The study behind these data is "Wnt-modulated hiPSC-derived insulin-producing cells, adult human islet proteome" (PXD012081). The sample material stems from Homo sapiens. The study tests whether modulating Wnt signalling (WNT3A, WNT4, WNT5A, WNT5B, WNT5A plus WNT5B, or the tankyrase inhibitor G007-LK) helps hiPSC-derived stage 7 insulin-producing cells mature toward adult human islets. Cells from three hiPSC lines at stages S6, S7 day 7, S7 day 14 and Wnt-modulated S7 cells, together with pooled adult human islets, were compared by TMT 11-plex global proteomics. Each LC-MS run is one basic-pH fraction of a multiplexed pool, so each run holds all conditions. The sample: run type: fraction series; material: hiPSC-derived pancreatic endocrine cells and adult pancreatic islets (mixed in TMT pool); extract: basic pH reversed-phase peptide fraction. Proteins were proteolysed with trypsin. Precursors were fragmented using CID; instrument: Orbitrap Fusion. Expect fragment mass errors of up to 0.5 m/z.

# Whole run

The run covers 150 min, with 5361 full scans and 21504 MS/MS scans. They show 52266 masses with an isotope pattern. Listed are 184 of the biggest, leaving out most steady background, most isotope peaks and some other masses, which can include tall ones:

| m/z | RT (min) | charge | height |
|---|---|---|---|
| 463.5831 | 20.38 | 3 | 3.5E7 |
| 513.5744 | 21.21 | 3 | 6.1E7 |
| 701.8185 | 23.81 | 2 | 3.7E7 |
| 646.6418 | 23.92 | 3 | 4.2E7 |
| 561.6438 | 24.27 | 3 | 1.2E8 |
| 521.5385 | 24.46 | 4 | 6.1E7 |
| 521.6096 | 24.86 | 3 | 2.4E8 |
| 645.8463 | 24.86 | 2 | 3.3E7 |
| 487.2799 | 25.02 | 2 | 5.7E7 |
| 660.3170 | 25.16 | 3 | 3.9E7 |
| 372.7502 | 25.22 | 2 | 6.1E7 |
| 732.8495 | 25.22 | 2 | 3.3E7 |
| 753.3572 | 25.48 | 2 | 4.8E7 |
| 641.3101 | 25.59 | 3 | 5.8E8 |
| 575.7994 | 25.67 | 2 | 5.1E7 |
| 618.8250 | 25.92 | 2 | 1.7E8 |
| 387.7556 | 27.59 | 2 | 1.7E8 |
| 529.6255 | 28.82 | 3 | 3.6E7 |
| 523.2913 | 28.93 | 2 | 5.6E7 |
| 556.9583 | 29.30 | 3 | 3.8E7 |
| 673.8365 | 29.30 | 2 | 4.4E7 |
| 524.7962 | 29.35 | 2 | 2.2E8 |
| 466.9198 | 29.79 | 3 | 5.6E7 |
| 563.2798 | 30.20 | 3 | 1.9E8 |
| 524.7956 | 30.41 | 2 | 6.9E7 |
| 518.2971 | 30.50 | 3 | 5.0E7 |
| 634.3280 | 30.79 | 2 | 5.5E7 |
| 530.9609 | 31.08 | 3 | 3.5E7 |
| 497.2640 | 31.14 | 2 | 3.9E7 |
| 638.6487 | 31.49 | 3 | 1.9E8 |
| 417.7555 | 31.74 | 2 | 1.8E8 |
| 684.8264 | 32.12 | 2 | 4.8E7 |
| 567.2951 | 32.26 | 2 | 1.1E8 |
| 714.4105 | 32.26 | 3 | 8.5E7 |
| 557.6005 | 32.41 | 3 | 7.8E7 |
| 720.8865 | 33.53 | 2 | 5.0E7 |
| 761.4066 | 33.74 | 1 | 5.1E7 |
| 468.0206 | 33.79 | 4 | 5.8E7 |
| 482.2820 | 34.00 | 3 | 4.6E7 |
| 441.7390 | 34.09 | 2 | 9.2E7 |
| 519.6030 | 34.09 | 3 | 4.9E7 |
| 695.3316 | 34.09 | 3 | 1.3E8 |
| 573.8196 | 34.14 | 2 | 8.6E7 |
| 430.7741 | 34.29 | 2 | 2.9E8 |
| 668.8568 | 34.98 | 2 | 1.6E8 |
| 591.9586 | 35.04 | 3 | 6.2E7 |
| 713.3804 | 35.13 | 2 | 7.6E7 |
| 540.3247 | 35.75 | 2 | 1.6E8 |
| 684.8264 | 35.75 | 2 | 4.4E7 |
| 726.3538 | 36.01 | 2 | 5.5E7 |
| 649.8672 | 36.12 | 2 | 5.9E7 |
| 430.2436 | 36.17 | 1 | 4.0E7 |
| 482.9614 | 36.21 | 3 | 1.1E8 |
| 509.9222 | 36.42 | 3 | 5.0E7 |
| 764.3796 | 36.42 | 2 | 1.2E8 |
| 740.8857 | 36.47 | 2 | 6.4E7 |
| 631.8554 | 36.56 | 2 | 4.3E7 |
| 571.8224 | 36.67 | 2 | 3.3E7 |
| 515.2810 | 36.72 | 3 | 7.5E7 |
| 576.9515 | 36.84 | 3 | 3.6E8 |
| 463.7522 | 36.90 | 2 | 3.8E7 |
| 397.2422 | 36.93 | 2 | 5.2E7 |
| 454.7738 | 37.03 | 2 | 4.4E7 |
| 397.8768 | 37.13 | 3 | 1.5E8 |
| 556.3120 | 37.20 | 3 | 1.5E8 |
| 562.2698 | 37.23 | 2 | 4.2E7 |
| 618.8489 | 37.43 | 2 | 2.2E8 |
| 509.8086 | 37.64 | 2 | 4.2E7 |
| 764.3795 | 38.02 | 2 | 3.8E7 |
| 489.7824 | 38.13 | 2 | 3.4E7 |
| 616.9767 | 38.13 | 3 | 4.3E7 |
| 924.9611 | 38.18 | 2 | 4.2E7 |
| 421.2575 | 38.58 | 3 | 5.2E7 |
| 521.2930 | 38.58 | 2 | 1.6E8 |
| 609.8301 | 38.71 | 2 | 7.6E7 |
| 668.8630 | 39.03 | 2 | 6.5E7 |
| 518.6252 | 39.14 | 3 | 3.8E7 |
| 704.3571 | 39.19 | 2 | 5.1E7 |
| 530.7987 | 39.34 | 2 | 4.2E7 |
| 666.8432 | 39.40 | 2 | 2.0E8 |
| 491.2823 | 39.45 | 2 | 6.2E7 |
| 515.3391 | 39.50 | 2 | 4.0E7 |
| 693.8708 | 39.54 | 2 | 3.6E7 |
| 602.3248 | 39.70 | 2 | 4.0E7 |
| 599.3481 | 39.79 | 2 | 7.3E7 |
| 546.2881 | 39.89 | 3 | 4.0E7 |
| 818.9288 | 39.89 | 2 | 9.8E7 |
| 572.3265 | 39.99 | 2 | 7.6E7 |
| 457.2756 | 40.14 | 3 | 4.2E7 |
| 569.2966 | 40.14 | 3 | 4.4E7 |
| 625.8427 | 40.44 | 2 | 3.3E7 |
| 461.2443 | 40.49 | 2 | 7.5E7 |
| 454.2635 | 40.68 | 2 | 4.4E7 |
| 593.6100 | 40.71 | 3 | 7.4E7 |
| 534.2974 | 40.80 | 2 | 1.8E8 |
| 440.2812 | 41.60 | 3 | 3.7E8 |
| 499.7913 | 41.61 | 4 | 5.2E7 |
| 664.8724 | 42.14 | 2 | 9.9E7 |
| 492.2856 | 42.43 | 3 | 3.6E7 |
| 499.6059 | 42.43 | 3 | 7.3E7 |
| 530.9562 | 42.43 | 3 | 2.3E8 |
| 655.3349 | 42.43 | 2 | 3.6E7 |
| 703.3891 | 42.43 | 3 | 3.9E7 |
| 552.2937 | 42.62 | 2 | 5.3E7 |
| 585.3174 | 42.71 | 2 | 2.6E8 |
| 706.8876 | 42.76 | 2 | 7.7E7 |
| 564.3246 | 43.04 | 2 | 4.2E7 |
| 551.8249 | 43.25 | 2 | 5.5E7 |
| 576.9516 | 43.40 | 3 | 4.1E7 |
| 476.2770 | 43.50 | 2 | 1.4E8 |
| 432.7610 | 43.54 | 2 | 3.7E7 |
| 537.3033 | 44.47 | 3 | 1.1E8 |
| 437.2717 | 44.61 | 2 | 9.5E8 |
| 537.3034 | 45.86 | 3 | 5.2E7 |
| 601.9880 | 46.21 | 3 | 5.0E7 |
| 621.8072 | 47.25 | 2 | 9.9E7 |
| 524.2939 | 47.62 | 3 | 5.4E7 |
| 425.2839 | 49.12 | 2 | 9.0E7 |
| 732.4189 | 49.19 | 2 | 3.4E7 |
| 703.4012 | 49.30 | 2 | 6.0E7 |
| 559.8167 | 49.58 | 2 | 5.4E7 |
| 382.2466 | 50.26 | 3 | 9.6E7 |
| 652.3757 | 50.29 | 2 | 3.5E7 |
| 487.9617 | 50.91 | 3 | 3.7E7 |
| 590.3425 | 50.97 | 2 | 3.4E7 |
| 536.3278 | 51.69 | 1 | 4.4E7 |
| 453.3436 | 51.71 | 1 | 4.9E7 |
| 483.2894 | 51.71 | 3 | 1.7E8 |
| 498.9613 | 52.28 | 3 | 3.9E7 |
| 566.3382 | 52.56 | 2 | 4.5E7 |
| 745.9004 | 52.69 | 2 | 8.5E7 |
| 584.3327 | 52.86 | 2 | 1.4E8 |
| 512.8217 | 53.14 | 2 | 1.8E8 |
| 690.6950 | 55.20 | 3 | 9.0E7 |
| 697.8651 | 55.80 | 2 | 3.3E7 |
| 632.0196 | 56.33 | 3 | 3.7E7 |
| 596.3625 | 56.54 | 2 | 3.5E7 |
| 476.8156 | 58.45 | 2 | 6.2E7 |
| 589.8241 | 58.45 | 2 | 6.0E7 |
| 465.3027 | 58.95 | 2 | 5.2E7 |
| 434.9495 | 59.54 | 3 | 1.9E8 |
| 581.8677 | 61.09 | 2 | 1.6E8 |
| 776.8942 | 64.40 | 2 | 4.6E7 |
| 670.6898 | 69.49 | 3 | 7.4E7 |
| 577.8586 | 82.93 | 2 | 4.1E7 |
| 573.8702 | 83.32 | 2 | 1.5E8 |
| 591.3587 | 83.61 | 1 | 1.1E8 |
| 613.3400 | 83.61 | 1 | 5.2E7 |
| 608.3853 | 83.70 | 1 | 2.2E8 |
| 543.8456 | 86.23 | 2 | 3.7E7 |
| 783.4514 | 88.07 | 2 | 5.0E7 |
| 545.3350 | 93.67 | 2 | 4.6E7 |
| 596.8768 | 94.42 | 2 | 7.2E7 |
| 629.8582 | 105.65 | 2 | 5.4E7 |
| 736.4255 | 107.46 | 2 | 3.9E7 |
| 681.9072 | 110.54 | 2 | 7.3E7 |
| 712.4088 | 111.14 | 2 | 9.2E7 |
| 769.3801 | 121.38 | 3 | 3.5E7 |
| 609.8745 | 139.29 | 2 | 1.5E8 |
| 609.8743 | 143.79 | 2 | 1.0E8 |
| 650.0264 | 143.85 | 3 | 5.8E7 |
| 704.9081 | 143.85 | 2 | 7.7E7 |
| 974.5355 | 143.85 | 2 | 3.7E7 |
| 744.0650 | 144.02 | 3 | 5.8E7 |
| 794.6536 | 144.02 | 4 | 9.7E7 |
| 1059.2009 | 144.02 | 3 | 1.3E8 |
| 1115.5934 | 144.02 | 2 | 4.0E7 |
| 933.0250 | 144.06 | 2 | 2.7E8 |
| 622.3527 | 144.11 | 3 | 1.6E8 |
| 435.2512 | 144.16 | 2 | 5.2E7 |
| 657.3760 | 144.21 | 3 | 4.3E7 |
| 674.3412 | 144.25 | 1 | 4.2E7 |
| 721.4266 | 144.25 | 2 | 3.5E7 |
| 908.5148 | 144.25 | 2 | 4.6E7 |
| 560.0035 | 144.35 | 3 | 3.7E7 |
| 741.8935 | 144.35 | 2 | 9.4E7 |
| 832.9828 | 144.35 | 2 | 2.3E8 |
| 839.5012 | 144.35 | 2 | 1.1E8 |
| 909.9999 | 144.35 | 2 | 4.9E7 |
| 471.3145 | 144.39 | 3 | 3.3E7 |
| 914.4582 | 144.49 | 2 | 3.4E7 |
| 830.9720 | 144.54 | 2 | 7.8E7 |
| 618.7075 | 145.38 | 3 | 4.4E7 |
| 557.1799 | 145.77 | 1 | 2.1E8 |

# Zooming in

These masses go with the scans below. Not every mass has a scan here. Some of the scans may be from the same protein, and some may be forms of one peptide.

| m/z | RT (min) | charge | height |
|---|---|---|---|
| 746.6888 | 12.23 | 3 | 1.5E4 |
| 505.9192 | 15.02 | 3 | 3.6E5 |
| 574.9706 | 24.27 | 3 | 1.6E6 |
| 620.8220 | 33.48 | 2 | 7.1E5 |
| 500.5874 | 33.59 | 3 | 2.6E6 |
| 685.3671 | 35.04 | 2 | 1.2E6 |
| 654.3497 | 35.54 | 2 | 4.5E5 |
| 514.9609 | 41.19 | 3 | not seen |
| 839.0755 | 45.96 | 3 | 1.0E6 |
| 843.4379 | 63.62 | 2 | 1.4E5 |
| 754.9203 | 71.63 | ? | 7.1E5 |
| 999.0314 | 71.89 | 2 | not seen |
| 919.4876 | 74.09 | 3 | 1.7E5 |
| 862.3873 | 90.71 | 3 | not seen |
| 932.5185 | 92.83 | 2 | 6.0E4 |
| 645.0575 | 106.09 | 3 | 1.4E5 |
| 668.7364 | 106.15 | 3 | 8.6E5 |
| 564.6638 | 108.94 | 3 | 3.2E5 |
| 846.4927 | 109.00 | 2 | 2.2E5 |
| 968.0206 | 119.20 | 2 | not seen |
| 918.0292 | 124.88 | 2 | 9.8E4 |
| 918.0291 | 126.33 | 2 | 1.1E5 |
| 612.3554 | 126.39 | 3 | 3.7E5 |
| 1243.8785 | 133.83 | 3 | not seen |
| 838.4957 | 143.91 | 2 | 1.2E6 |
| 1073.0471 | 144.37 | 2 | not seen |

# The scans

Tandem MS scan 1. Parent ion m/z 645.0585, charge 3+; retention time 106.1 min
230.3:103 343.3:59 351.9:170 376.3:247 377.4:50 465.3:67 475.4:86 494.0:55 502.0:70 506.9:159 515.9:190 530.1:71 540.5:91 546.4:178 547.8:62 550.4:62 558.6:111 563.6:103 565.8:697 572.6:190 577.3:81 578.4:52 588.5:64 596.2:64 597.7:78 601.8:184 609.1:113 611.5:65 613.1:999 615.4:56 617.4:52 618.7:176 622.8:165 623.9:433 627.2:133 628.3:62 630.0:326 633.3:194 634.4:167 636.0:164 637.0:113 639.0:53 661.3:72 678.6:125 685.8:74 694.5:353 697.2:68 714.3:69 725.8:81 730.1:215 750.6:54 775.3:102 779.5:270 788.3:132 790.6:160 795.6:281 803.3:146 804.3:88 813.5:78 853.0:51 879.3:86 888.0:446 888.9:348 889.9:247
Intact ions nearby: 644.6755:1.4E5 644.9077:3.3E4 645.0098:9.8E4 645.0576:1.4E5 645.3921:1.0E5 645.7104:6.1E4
Peak annotations: y1+ 376.3, y2+ 475.4, y3+ 546.4, y4+ 661.3, y5+ 790.6, b2++ 351.9, b4++ 465.3, b5++ 515.9, b6++ 572.6, b8++ 694.5, b9++ 730.1, b10++ 779.5, b5-H2O++ 506.9, b6-H2O++ 563.6, y1+ M+1 377.4
Potential peptides:
- [+229.1629]-K[+229.1629]DINTIEDAVK[+229.1629] - 0.99

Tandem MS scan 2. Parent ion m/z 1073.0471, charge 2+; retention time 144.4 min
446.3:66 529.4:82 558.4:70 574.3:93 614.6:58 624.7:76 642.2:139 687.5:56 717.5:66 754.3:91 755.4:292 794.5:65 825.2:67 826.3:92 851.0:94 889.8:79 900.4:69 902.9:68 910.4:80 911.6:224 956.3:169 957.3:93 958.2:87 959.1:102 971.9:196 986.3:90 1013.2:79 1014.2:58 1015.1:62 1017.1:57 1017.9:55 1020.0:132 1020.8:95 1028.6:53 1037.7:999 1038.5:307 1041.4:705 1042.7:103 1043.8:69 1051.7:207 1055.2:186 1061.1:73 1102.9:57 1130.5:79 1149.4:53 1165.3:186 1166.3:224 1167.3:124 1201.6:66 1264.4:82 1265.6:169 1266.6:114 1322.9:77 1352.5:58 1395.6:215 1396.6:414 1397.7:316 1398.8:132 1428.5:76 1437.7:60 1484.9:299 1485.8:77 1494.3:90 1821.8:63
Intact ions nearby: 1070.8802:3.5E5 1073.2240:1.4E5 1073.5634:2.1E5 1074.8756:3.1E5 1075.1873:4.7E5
Peak annotations: no assignments
Potential peptides: no confident match

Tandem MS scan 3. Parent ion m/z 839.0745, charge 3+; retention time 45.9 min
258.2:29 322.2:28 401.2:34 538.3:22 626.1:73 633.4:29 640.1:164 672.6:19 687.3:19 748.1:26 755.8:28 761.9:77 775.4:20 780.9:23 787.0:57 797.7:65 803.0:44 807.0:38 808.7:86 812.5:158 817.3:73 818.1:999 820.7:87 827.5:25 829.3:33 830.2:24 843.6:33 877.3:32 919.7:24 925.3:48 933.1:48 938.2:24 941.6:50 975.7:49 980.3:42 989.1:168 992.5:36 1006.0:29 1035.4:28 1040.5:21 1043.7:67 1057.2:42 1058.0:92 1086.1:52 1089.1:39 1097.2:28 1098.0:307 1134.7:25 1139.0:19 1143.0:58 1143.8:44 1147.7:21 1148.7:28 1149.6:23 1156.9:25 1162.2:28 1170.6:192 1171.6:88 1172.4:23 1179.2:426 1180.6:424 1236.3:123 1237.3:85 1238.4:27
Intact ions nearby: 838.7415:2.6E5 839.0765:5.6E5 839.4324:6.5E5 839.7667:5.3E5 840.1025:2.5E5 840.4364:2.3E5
Peak annotations: y3+ 401.2, y4+ 538.3, y6+ 829.3, y7+ 992.5, y9+ 1236.3, y10++ 797.7, y12++ 941.6, y13++ 1006.0, y14++ 1086.1, b3+ 633.4, b6++ 640.1, b8++ 761.9, b9++ 843.6, b11++ 989.1, b12++ 1058.0, b14++ 1170.6, y6-NH3+ 812.5, y9+ M+1 1237.3
Potential peptides:
- [+229.1629]-NC[+57.0215]EQC[+57.0215]K[+229.1629]PFYYQHPER via the M+1 peak - 0.99

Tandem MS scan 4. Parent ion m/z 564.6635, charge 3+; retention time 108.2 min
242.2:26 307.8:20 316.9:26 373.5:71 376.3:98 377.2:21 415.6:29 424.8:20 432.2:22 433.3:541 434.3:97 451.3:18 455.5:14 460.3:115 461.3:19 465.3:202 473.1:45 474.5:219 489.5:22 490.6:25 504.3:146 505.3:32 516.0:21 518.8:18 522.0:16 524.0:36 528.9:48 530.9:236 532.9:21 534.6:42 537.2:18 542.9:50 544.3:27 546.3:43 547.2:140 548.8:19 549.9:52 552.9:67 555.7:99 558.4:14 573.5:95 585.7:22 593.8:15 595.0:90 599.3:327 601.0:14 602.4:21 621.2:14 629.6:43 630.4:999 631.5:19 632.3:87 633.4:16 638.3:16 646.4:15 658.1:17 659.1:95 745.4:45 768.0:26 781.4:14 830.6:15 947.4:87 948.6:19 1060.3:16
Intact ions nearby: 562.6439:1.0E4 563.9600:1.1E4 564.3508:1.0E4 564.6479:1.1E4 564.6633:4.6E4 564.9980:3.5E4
Peak annotations: y1+ 376.3, y2+ 433.3, y3+ 504.3, y4+ 632.3, y5+ 745.4, y5++ 373.5, y8++ 547.2, b5++ 424.8, b6+ 947.4, b6++ 474.5, b7++ 530.9, b9++ 630.4, b5-H2O++ 415.6, b6-H2O++ 465.3, b8-H2O++ 585.7, b8++ or y9-NH3++ 595.0, b10++ or y10-NH3++ 659.1, y1+ M+1 377.2, y2+ M+1 434.3, y3+ M+1 505.3, y4+ M+1 633.4
Potential peptides:
- [+229.1629]-EQLM[+15.9949]TVLQAGK[+229.1629] - 0.99

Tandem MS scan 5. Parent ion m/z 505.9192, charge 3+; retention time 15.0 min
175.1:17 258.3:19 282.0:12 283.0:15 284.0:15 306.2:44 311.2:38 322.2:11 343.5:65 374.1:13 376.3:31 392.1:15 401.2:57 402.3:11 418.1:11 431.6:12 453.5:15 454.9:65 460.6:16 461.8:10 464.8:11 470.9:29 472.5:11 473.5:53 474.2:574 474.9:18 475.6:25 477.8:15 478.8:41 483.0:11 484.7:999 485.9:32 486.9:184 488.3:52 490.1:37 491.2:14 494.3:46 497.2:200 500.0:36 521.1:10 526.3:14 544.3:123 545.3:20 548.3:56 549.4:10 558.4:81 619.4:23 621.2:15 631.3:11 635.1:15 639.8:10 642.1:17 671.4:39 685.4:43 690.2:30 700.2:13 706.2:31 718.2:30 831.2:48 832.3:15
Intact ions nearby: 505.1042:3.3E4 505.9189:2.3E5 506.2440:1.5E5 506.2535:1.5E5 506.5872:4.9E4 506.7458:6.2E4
Peak annotations: y3+ 401.2, y4+ 548.3, y5+ 685.4, y8++ 486.9, b5+ 718.2, b7++ 484.7, b8++ 558.4, b10++ 671.4, b3+ or y9++ 544.3, y3+ M+1 402.3, y4+ M+1 549.4
Potential peptides:
- [+229.1629]-AQDSSLHM[+15.9949]PER - 0.99

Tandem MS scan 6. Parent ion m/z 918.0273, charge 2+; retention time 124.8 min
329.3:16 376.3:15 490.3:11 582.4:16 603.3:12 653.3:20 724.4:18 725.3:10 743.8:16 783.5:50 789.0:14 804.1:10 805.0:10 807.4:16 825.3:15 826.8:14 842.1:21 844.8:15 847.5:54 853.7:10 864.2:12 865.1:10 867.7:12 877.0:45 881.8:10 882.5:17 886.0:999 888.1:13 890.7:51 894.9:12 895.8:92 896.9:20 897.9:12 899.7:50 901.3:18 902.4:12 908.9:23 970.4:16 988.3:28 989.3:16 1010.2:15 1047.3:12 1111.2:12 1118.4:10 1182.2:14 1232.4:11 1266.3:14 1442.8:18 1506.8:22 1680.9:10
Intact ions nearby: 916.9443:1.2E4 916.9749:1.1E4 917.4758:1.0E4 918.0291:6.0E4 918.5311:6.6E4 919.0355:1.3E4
Peak annotations: y1+ 376.3, y2+ 490.3, y5+ 847.5, y12+ 1506.8, b6+ 724.4, p-H2O++ 908.9, b6+ M+1 725.3
Potential peptides:
- [+229.1629]-VGPVAATYPM[+15.9949]LNK[+229.1629] - 0.90

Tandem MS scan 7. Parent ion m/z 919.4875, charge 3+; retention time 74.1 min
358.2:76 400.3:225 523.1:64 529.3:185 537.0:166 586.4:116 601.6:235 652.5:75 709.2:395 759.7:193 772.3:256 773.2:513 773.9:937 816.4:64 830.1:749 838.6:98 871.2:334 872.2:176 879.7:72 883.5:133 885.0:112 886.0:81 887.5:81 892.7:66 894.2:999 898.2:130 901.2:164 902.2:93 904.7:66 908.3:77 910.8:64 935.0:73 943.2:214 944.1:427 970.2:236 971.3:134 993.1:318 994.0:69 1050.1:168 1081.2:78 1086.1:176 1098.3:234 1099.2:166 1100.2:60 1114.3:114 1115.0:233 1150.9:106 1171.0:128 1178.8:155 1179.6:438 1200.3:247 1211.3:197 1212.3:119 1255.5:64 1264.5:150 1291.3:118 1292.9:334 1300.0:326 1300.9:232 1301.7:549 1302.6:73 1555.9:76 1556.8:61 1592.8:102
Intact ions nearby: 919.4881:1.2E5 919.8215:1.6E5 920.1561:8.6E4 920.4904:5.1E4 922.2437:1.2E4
Peak annotations: y3+ 400.3, y4+ 529.3, y6+ 772.3, y7+ 871.2, y8+ 970.2, y9+ 1098.3, y10+ 1211.3, y16++ 1086.1, y17++ 1150.9, y18++ 1200.3, b1+ 358.2, b3+ 586.4, b5++ 537.0, b6++ 601.6, b8++ 709.2, b9++ 773.9, b10++ 830.1, b11++ 894.2, b13++ 993.1, b14++ 1050.1, b15++ 1115.0, b16++ 1179.6, b18++ 1291.3, y15-H2O++ 898.2, b11-H2O++ 885.0, b12++ or b4+ 943.2, y7+ M+1 872.2, y8+ M+1 971.3, y9+ M+1 1099.2, y10+ M+1 1212.3
Potential peptides:
- [+229.1629]-QVEK[+229.1629]EETNEIQVVNEEPQR - 0.99

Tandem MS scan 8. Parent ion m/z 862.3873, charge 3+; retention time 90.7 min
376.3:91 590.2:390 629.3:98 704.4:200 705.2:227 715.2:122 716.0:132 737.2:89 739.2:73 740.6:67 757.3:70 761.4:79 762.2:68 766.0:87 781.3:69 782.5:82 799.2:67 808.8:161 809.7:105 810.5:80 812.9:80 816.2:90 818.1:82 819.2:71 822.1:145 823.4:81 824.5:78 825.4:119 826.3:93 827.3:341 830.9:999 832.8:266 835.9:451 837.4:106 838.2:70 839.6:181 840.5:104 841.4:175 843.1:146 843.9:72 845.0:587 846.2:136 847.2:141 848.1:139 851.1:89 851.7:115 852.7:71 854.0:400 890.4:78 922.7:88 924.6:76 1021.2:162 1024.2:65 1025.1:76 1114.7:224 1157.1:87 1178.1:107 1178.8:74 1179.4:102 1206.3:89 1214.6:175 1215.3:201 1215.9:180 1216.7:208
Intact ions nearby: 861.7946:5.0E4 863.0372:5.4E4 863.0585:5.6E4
Peak annotations: y1+ 376.3, y10++ 704.4, y14++ 890.4, y16++ 1021.2, b11++ 715.2, b17++ 1024.2
Potential peptides:
- [+229.1629]-EGETC[+57.0215]GAEDNDSC[+57.0215]GISLYK[+229.1629] with a sodium ion in place of a proton (+21.982 Da); the site is not settled - 0.35

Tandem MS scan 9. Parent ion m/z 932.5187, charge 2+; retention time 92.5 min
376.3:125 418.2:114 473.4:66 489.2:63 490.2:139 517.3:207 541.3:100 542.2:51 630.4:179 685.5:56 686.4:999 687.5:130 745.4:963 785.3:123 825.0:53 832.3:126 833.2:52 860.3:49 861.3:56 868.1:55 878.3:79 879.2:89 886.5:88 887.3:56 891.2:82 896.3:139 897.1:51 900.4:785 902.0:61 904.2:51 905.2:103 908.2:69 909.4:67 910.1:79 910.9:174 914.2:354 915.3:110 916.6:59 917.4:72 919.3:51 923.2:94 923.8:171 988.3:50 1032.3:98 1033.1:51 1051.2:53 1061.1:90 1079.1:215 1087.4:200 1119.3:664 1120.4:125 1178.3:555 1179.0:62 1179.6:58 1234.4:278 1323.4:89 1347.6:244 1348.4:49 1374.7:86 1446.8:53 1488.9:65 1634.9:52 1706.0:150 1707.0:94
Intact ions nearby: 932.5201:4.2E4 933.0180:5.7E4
Peak annotations: y1+ 376.3, y2+ 490.2, y4+ 686.4, y5+ 785.3, y7+ 1032.3, y8+ 1119.3, y9+ 1234.4, y10+ 1347.6, y11+ 1446.8, b2+ 418.2, b3+ 517.3, b4+ 630.4, b5+ 745.4, b6+ 832.3, b7+ 919.3, b9+ 1178.3, b11+ 1374.7, b12+ 1488.9, a3+ 489.2, p-H2O++ 923.2, y4+ M+1 687.5, b6+ M+1 833.2, y7+ M+1 1033.1, y8+ M+1 1120.4, y10+ M+1 1348.4
Potential peptides:
- [+229.1629]-STVIDSSC[+57.0215]VPVNK[+229.1629] - 0.99

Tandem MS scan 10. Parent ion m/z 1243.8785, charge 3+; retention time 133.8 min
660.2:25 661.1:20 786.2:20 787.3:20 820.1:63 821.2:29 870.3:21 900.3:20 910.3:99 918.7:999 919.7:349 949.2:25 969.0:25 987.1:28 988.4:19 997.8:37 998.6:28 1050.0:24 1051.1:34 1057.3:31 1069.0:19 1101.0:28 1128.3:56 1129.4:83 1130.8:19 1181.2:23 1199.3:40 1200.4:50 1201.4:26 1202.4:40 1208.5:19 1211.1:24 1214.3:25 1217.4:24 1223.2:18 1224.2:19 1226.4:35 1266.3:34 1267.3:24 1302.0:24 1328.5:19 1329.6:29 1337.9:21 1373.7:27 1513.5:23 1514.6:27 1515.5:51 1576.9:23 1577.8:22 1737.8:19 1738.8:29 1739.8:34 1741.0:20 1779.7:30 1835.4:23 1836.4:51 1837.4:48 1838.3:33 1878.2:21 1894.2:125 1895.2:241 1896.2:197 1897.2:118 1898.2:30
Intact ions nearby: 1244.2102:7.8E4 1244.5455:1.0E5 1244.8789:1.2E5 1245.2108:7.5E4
Peak annotations: y6+ 660.2, y7+ 820.1, y8+ 949.2, y9+ 1050.0, y11+ 1266.3, y17+ 1835.4, y17++ 918.7, b5+ 786.2, b8+ 1057.3, b10+ 1199.3, b11+ 1328.5, y11+ M+1 1267.3
Potential peptides:
- [+229.1629]-LQSLDLSAAAEM[+15.9949]TC[+57.0215]GTPPGASC[+57.0215]SETEC[+57.0215]GGPNC[+57.0215]R - 0.99

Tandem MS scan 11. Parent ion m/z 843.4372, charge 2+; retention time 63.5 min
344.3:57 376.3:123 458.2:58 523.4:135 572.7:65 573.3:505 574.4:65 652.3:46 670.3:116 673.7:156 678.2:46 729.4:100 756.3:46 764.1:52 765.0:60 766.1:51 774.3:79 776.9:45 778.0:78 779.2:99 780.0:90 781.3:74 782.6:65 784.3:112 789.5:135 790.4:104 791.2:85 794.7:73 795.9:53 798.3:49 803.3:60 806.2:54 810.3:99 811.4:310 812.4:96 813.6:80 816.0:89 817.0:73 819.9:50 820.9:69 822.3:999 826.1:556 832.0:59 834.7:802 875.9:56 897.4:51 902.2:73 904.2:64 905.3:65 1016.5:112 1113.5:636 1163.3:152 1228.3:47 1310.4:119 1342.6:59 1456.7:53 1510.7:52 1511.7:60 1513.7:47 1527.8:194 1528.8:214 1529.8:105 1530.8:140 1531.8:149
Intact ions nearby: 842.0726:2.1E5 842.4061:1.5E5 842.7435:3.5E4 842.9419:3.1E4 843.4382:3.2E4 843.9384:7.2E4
Peak annotations: y1+ 376.3, y2+ 523.4, y3+ 670.3, y4+ 784.3, y7+ 1113.5, y9+ 1342.6, b1+ 344.3, b2+ 458.2, b3+ 573.3, b5+ 774.3, b6+ 902.2, b7+ 1016.5, b8+ 1163.3, b9+ 1310.4, y3-H2O+ 652.3, b5-H2O+ 756.3, p-H2O++ 834.7, b3+ M+1 574.4
Potential peptides:
- [+229.1629]-NNN[+0.9840]SNQNFFK[+229.1629] - 0.95

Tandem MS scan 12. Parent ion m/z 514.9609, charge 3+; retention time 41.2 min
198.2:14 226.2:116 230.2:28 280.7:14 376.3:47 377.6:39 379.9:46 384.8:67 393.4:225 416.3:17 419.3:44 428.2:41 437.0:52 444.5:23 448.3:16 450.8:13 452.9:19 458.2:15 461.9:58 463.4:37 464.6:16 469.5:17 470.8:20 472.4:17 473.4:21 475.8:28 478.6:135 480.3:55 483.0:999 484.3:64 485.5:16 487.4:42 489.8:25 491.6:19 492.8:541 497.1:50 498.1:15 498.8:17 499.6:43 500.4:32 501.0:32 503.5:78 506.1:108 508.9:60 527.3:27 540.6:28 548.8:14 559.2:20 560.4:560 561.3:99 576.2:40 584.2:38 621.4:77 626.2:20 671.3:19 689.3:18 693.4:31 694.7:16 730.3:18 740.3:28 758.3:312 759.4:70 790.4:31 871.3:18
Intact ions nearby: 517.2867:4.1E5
Peak annotations: y1+ 376.3, y2+ 463.4, y3+ 560.4, y6++ 461.9, b2+ 506.1, b3+ 621.4, b4+ 758.3, b4++ 379.9, b5++ 428.2, b6++ 492.8, y5++ or b1+ 393.4, y3+ M+1 561.3, b4+ M+1 759.4
Potential peptides:
- [+229.1629]-YLDHPQPSK[+229.1629] - 0.99

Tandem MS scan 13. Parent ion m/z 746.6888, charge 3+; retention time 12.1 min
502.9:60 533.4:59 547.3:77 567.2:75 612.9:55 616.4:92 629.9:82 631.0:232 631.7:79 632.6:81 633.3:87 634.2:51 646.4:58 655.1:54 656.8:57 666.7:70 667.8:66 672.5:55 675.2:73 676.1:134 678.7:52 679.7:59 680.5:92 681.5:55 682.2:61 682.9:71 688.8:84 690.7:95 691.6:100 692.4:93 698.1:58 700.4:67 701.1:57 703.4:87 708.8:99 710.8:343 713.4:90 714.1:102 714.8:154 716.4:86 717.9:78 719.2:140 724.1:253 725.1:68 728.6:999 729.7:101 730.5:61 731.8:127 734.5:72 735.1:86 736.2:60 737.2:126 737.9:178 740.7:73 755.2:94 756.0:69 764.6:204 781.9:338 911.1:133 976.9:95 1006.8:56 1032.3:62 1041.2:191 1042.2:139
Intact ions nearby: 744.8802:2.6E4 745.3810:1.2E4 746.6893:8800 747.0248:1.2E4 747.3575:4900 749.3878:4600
Peak annotations: y5+ 547.3, y6+ 676.1, y12++ 682.2, b11++ 781.9, b13++ 911.1, b3-H2O+ 713.4, a2+ 616.4, a3+ 703.4
Potential peptides:
- [+229.1629]-K[+229.1629]GSGSEQEGEDEEGGER - 0.99

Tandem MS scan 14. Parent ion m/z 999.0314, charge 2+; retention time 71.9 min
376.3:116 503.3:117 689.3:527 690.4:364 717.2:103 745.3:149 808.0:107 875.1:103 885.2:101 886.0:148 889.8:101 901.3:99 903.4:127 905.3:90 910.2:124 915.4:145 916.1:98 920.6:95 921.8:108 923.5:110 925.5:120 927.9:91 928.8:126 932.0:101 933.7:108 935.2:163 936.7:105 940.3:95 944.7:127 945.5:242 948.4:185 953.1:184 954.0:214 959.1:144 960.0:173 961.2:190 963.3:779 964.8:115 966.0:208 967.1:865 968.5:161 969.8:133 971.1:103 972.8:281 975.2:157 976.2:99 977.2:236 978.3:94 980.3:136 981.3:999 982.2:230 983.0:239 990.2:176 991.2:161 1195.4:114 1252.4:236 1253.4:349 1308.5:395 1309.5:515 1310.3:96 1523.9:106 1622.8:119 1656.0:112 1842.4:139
Peak annotations: y1+ 376.3, y8+ 915.4, p-H2O++ 990.2
Potential peptides:
- [+229.1629]-AEGGGGGGRPGAPAAGDGK[+229.1629] - 0.15
- [+229.1629]-IC[+57.0215]AN[+0.9840]SQQYQQAVK[+229.1629] - 0.15
Another sequence also explains some of the peaks.

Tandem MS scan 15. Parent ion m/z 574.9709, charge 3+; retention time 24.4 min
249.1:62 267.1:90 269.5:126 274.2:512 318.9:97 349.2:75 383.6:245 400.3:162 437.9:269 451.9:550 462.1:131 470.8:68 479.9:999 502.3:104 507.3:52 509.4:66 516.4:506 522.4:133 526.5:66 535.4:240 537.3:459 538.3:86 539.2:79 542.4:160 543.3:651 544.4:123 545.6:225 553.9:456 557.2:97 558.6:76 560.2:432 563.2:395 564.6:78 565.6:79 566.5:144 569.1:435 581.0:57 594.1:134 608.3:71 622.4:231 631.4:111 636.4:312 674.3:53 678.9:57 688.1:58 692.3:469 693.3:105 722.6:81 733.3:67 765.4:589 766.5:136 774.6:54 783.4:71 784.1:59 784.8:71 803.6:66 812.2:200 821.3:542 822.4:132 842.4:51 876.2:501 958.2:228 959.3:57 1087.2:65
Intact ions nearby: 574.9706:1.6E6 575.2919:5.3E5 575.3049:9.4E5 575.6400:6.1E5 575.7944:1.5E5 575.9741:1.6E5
Peak annotations: y3+ 349.2, y4+ 462.1, y5+ 563.2, y6+ 692.3, y7+ 821.3, y8++ 479.9, y10++ 594.1, b2+ 400.3, b3+ 537.3, b3++ 269.5, b4+ 636.4, b4++ 318.9, b5+ 765.4, b6++ 451.9, b7++ 516.4, b8++ 581.0, b9++ 631.4, b10++ 688.1, y8-H2O++ 470.8, y9-H2O++ 535.4, b7-H2O++ 507.3, b9-H2O++ 622.4, b10-H2O++ 678.9, b11-H2O++ 722.6, a3+ 509.4, p-H2O+++ 569.1, b3+ M+1 538.3, y6+ M+1 693.3, b5+ M+1 766.5, y7+ M+1 822.4
Potential peptides:
- [+229.1629]-VAHVEHEETLSSR - 0.99

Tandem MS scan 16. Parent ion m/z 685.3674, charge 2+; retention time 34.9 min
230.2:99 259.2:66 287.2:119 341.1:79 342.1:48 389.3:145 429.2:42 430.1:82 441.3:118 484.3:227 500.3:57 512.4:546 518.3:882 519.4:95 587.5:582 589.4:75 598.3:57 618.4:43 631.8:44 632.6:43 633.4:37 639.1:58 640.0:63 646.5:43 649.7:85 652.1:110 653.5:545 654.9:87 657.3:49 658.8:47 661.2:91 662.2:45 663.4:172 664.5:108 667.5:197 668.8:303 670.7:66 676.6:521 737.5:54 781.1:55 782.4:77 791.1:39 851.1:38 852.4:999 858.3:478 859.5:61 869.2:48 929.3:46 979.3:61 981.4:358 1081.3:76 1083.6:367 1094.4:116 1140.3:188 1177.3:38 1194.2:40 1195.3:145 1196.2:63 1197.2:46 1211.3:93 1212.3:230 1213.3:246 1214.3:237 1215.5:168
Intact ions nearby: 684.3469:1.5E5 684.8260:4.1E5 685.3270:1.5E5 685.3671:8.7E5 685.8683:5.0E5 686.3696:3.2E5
Peak annotations: y3+ 389.3, y4+ 518.3, y8+ 858.3, y11+ 1083.6, b1+ 287.2, b3+ 441.3, b4+ 512.4, b7+ 737.5, b8+ 852.4, b9+ 981.4, y4-H2O+ 500.3, a4+ 484.3, p-H2O++ 676.6, y4+ M+1 519.4, y8+ M+1 859.5
Potential peptides:
- [+229.1629]-GPGAPAGDELTR - 0.99

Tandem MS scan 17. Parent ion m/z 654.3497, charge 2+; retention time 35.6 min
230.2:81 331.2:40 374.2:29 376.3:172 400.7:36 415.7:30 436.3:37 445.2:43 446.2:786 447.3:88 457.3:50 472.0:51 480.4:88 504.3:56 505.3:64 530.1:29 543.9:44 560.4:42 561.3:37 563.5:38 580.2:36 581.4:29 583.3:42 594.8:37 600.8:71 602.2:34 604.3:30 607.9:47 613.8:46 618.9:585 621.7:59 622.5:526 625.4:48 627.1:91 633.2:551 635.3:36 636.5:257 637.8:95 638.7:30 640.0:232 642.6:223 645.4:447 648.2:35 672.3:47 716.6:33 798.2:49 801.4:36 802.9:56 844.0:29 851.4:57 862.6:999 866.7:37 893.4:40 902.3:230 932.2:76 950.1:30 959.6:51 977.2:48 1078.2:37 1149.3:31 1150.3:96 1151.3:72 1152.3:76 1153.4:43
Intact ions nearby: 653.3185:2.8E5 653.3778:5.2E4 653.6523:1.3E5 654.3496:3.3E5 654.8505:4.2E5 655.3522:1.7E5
Peak annotations: y1+ 376.3, y2+ 505.3, y3+ 636.5, y5+ 862.6, b1+ 331.2, b2+ 446.2, b4+ 672.3, y6-H2O+ 959.6, y6-H2O++ 480.4, p-H2O++ 645.4, b2+ M+1 447.3
Potential peptides:
- [+229.1629]-TDPEMEK[+229.1629] - 0.85

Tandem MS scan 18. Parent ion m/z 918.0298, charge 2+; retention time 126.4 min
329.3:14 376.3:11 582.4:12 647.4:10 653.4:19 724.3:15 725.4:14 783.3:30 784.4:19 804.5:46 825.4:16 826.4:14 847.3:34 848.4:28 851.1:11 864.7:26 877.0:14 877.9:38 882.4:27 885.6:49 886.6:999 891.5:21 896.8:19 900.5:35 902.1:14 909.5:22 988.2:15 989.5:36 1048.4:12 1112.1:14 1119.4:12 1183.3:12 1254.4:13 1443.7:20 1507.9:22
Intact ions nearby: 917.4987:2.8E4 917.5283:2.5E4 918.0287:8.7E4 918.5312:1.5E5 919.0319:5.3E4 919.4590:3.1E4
Peak annotations: y5+ 847.3, b6+ 724.3, b7+ 825.4
Potential peptides:
- [+229.1629]-VGPVAATYPM[+15.9949]LNK[+229.1629] - 0.90

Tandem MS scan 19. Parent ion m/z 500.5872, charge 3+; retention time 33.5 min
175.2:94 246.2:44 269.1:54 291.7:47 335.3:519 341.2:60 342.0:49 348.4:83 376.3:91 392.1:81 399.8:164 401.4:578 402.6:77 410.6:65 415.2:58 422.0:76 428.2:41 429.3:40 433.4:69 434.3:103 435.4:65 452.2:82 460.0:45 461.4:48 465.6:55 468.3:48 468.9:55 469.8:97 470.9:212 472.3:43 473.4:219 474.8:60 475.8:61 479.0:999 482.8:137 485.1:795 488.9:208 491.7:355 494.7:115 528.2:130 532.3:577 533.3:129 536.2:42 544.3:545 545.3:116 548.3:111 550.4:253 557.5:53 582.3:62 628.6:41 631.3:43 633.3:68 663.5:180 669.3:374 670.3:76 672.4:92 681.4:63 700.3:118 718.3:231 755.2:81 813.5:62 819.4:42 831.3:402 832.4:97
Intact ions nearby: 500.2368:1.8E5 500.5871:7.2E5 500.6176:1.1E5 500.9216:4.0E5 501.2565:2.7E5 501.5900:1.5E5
Compared with scan 5, this peptide measures about 16.00 Da lighter. The peaks in common include that scan's b5+ and b7++. Shifted by that mass, divided by the ion's charge: that scan's b8++ to 550.4, b10++ to 663.5, y4+ to 532.3, y5+ to 669.3, y8++ to 479.0.
Peak annotations: y1+ 175.2, y4+ 532.3, y5+ 669.3, y5++ 335.3, y6++ 392.1, y8++ 479.0, y9++ 536.2, b3+ 544.3, b4+ 631.3, b5+ 718.3, b6+ 831.3, b7++ 485.1, b8++ 550.4, b10++ 663.5, y8-H2O++ 469.8, b5-H2O+ 700.3, y3+ or a2+ 401.4, p-H2O+++ 494.7, y4+ M+1 533.3, b3+ M+1 545.3, y5+ M+1 670.3, b6+ M+1 832.4
Potential peptides:
- [+229.1629]-AQDSSLHMPER - 0.99

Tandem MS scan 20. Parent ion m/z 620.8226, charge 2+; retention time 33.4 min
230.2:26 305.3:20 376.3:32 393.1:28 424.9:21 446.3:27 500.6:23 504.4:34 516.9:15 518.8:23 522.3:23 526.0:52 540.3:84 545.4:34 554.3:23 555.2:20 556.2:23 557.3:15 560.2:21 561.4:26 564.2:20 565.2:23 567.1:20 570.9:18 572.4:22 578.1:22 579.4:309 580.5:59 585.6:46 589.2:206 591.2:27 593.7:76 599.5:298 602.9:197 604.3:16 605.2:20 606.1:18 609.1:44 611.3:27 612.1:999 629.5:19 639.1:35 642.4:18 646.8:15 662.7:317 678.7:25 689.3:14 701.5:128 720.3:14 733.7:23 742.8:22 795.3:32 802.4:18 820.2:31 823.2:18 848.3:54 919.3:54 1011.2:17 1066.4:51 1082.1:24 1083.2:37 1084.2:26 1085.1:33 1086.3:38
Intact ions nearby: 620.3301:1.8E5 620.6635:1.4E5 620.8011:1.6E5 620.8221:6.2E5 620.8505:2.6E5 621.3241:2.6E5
Peak annotations: y4+ 522.3, y5+ 579.4, y7+ 795.3, b2+ 446.3, b6+ 820.2, b7+ 919.3, b8+ 1066.4, y5-H2O+ 561.4, b5-H2O+ 701.5, p-H2O++ 612.1, y5+ M+1 580.5
Potential peptides:
- [+229.1629]-SETDGTVFR - 0.99

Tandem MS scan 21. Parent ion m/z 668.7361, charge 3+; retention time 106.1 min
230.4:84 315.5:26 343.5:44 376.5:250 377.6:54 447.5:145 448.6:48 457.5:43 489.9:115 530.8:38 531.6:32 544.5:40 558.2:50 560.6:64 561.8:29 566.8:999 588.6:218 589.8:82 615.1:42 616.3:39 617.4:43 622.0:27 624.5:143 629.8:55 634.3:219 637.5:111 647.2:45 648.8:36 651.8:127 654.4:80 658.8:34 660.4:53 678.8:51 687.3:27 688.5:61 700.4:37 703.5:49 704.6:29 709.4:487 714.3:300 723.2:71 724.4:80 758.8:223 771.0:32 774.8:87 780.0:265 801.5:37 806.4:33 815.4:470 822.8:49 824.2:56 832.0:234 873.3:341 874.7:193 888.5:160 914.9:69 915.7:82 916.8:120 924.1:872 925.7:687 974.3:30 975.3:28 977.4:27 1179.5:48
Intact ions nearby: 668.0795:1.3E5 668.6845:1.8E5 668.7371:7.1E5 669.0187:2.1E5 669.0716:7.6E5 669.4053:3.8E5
Peak annotations: y1+ 376.5, y3+ 588.6, y4+ 703.5, y6++ 566.8, y8++ 688.5, y9++ 724.4, y10++ 774.8, y11++ 832.0, b1+ 343.5, b2+ 457.5, b6+ 873.3, b8++ 651.8, b10++ 758.8, b11++ 815.4, y1+ M+1 377.6, y4+ M+1 704.6
Potential peptides:
- [+229.1629]-LNTAEDAK[+229.1629]DVIK[+229.1629] - 0.99

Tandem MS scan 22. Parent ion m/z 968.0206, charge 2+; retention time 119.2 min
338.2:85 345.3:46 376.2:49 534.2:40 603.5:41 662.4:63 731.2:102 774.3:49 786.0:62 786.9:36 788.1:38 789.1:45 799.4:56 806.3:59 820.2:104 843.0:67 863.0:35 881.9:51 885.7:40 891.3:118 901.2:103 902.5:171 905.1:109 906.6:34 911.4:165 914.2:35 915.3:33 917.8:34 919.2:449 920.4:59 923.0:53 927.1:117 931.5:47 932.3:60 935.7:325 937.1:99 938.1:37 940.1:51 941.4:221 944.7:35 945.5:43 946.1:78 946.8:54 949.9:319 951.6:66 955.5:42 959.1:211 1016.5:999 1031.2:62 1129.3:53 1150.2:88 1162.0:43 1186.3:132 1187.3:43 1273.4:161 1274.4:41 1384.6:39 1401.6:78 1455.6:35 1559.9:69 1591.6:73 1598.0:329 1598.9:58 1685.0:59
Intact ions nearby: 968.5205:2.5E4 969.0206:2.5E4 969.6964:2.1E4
Peak annotations: y1+ 376.2, y3+ 603.5, y10+ 1273.4, y11+ 1401.6, y13+ 1598.0, y13++ 799.4, y14+ 1685.0, y14++ 843.0, y15++ 911.4, b3+ 338.2, b5+ 534.2, b8+ 806.3, y11-NH3+ 1384.6, b8-NH3+ 789.1, a9+ 891.3, y4+ or b7-H2O+ 731.2, b9-H2O+ or y6-H2O+ 901.2, y6+ or b9+ 919.2, y7+ or b10+ 1016.5, b12-H2O+ or y9+ 1186.3, p-H2O++ 959.1, y10+ M+1 1274.4, y13+ M+1 1598.9
Potential peptides:
- [+42.0106]-AHSPVQSGLPGMQNLK[+229.1629] - 0.99

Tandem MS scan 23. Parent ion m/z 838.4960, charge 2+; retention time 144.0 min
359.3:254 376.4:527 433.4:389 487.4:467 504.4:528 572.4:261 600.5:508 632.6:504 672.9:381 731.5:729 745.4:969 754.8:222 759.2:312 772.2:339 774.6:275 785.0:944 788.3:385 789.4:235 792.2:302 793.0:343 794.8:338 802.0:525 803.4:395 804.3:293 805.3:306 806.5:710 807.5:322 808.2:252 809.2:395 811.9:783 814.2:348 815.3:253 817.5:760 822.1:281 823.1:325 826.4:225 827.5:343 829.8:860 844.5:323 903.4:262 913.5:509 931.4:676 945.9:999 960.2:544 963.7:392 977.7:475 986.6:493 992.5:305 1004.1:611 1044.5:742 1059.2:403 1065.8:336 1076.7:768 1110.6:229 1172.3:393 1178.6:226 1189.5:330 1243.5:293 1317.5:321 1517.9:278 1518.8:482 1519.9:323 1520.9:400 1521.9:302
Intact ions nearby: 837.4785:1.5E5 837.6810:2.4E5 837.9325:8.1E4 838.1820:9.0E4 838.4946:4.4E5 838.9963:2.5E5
Against scan 4, the neutral mass is about 15.99 Da lighter. Recurring here: scan 4's y1+, y2+, y3+, y4+ and y5+.
Peak annotations: y1+ 376.4, y2+ 433.4, y3+ 504.4, y4+ 632.6, y5+ 745.4, y6+ 844.5, y7+ 945.9, y8+ 1076.7, b1+ 359.3, b2+ 487.4, b3+ 600.5, b4+ 731.5, b7+ 1044.5, b9+ 1243.5, a3+ 572.4, p-H2O++ 829.8
Potential peptides:
- [+229.1629]-EQLMTVLQAGK[+229.1629] - 0.99

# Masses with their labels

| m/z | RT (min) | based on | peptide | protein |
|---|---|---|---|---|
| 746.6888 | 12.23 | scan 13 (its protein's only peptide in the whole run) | [+229.1629]-K[+229.1629]GSGSEQEGEDEEGGER | CTR9 (rests on one peptide) |
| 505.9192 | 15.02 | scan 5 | [+229.1629]-AQDSSLHM[+15.9949]PER | MYBBP1A |
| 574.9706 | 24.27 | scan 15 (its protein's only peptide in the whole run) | [+229.1629]-VAHVEHEETLSSR | GPC3 (rests on one peptide) |
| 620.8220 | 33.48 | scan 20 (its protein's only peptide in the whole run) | [+229.1629]-SETDGTVFR | RWDD3 (rests on one peptide) |
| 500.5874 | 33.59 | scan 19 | [+229.1629]-AQDSSLHMPER | MYBBP1A |
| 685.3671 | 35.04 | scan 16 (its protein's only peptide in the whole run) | [+229.1629]-GPGAPAGDELTR | EMILIN3 (rests on one peptide) |
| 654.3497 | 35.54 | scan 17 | [+229.1629]-TDPEMEK[+229.1629] | PPL |
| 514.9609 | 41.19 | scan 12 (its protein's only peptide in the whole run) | [+229.1629]-YLDHPQPSK[+229.1629] | POLL (rests on one peptide) |
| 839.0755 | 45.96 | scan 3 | [+229.1629]-NC[+57.0215]EQC[+57.0215]K[+229.1629]PFYYQHPER via the M+1 peak | LAMB1 |
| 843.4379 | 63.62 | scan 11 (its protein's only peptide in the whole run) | [+229.1629]-NNN[+0.9840]SNQNFFK[+229.1629] | USO1 (rests on one peptide) |
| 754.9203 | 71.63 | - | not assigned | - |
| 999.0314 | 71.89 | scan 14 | [+229.1629]-AEGGGGGGRPGAPAAGDGK[+229.1629] (only a guess) | - |
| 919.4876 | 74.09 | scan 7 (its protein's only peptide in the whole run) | [+229.1629]-QVEK[+229.1629]EETNEIQVVNEEPQR | GOLM1 (rests on one peptide) |
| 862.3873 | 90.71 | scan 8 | [+229.1629]-EGETC[+57.0215]GAEDNDSC[+57.0215]GISLYK[+229.1629] plus a sodium ion in place of a proton (+21.982 Da), site not determined (only a guess) | FBLN2, if the peptide is right |
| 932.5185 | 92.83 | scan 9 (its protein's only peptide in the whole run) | [+229.1629]-STVIDSSC[+57.0215]VPVNK[+229.1629] | SLC2A13 (rests on one peptide) |
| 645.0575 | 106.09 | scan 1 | [+229.1629]-K[+229.1629]DINTIEDAVK[+229.1629] | SIRT1 |
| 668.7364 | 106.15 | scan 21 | [+229.1629]-LNTAEDAK[+229.1629]DVIK[+229.1629] | RANGAP1 |
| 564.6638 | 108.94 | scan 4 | [+229.1629]-EQLM[+15.9949]TVLQAGK[+229.1629] | MYBBP1A |
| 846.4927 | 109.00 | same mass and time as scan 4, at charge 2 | [+229.1629]-EQLM[+15.9949]TVLQAGK[+229.1629] | MYBBP1A |
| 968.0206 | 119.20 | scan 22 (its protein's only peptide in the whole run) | [+42.0106]-AHSPVQSGLPGMQNLK[+229.1629] | STK24 (rests on one peptide) |
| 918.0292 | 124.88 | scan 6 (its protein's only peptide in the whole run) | [+229.1629]-VGPVAATYPM[+15.9949]LNK[+229.1629] | ISYNA1 (rests on one peptide) |
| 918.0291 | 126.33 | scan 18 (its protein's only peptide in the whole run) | [+229.1629]-VGPVAATYPM[+15.9949]LNK[+229.1629] | ISYNA1 (rests on one peptide) |
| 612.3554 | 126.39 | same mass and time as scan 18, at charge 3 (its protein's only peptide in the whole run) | [+229.1629]-VGPVAATYPM[+15.9949]LNK[+229.1629] | ISYNA1 (rests on one peptide) |
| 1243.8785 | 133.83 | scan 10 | [+229.1629]-LQSLDLSAAAEM[+15.9949]TC[+57.0215]GTPPGASC[+57.0215]SETEC[+57.0215]GGPNC[+57.0215]R | LAMB1 |
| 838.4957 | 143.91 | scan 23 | [+229.1629]-EQLMTVLQAGK[+229.1629] | MYBBP1A |
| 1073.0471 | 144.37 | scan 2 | not assigned | - |

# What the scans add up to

- Scans 3 and 10: 2 peptides of Laminin subunit beta-1 (LAMB1, P07942). These scans cover residues 373-387 and 1385-1417 of its 1786 residues.
- Scans 4, 5, 19 and 23: 2 peptides of Myb-binding protein 1A (MYBBP1A, Q9BQG0). These scans cover residues 433-443 and 758-768 of its 1328 residues.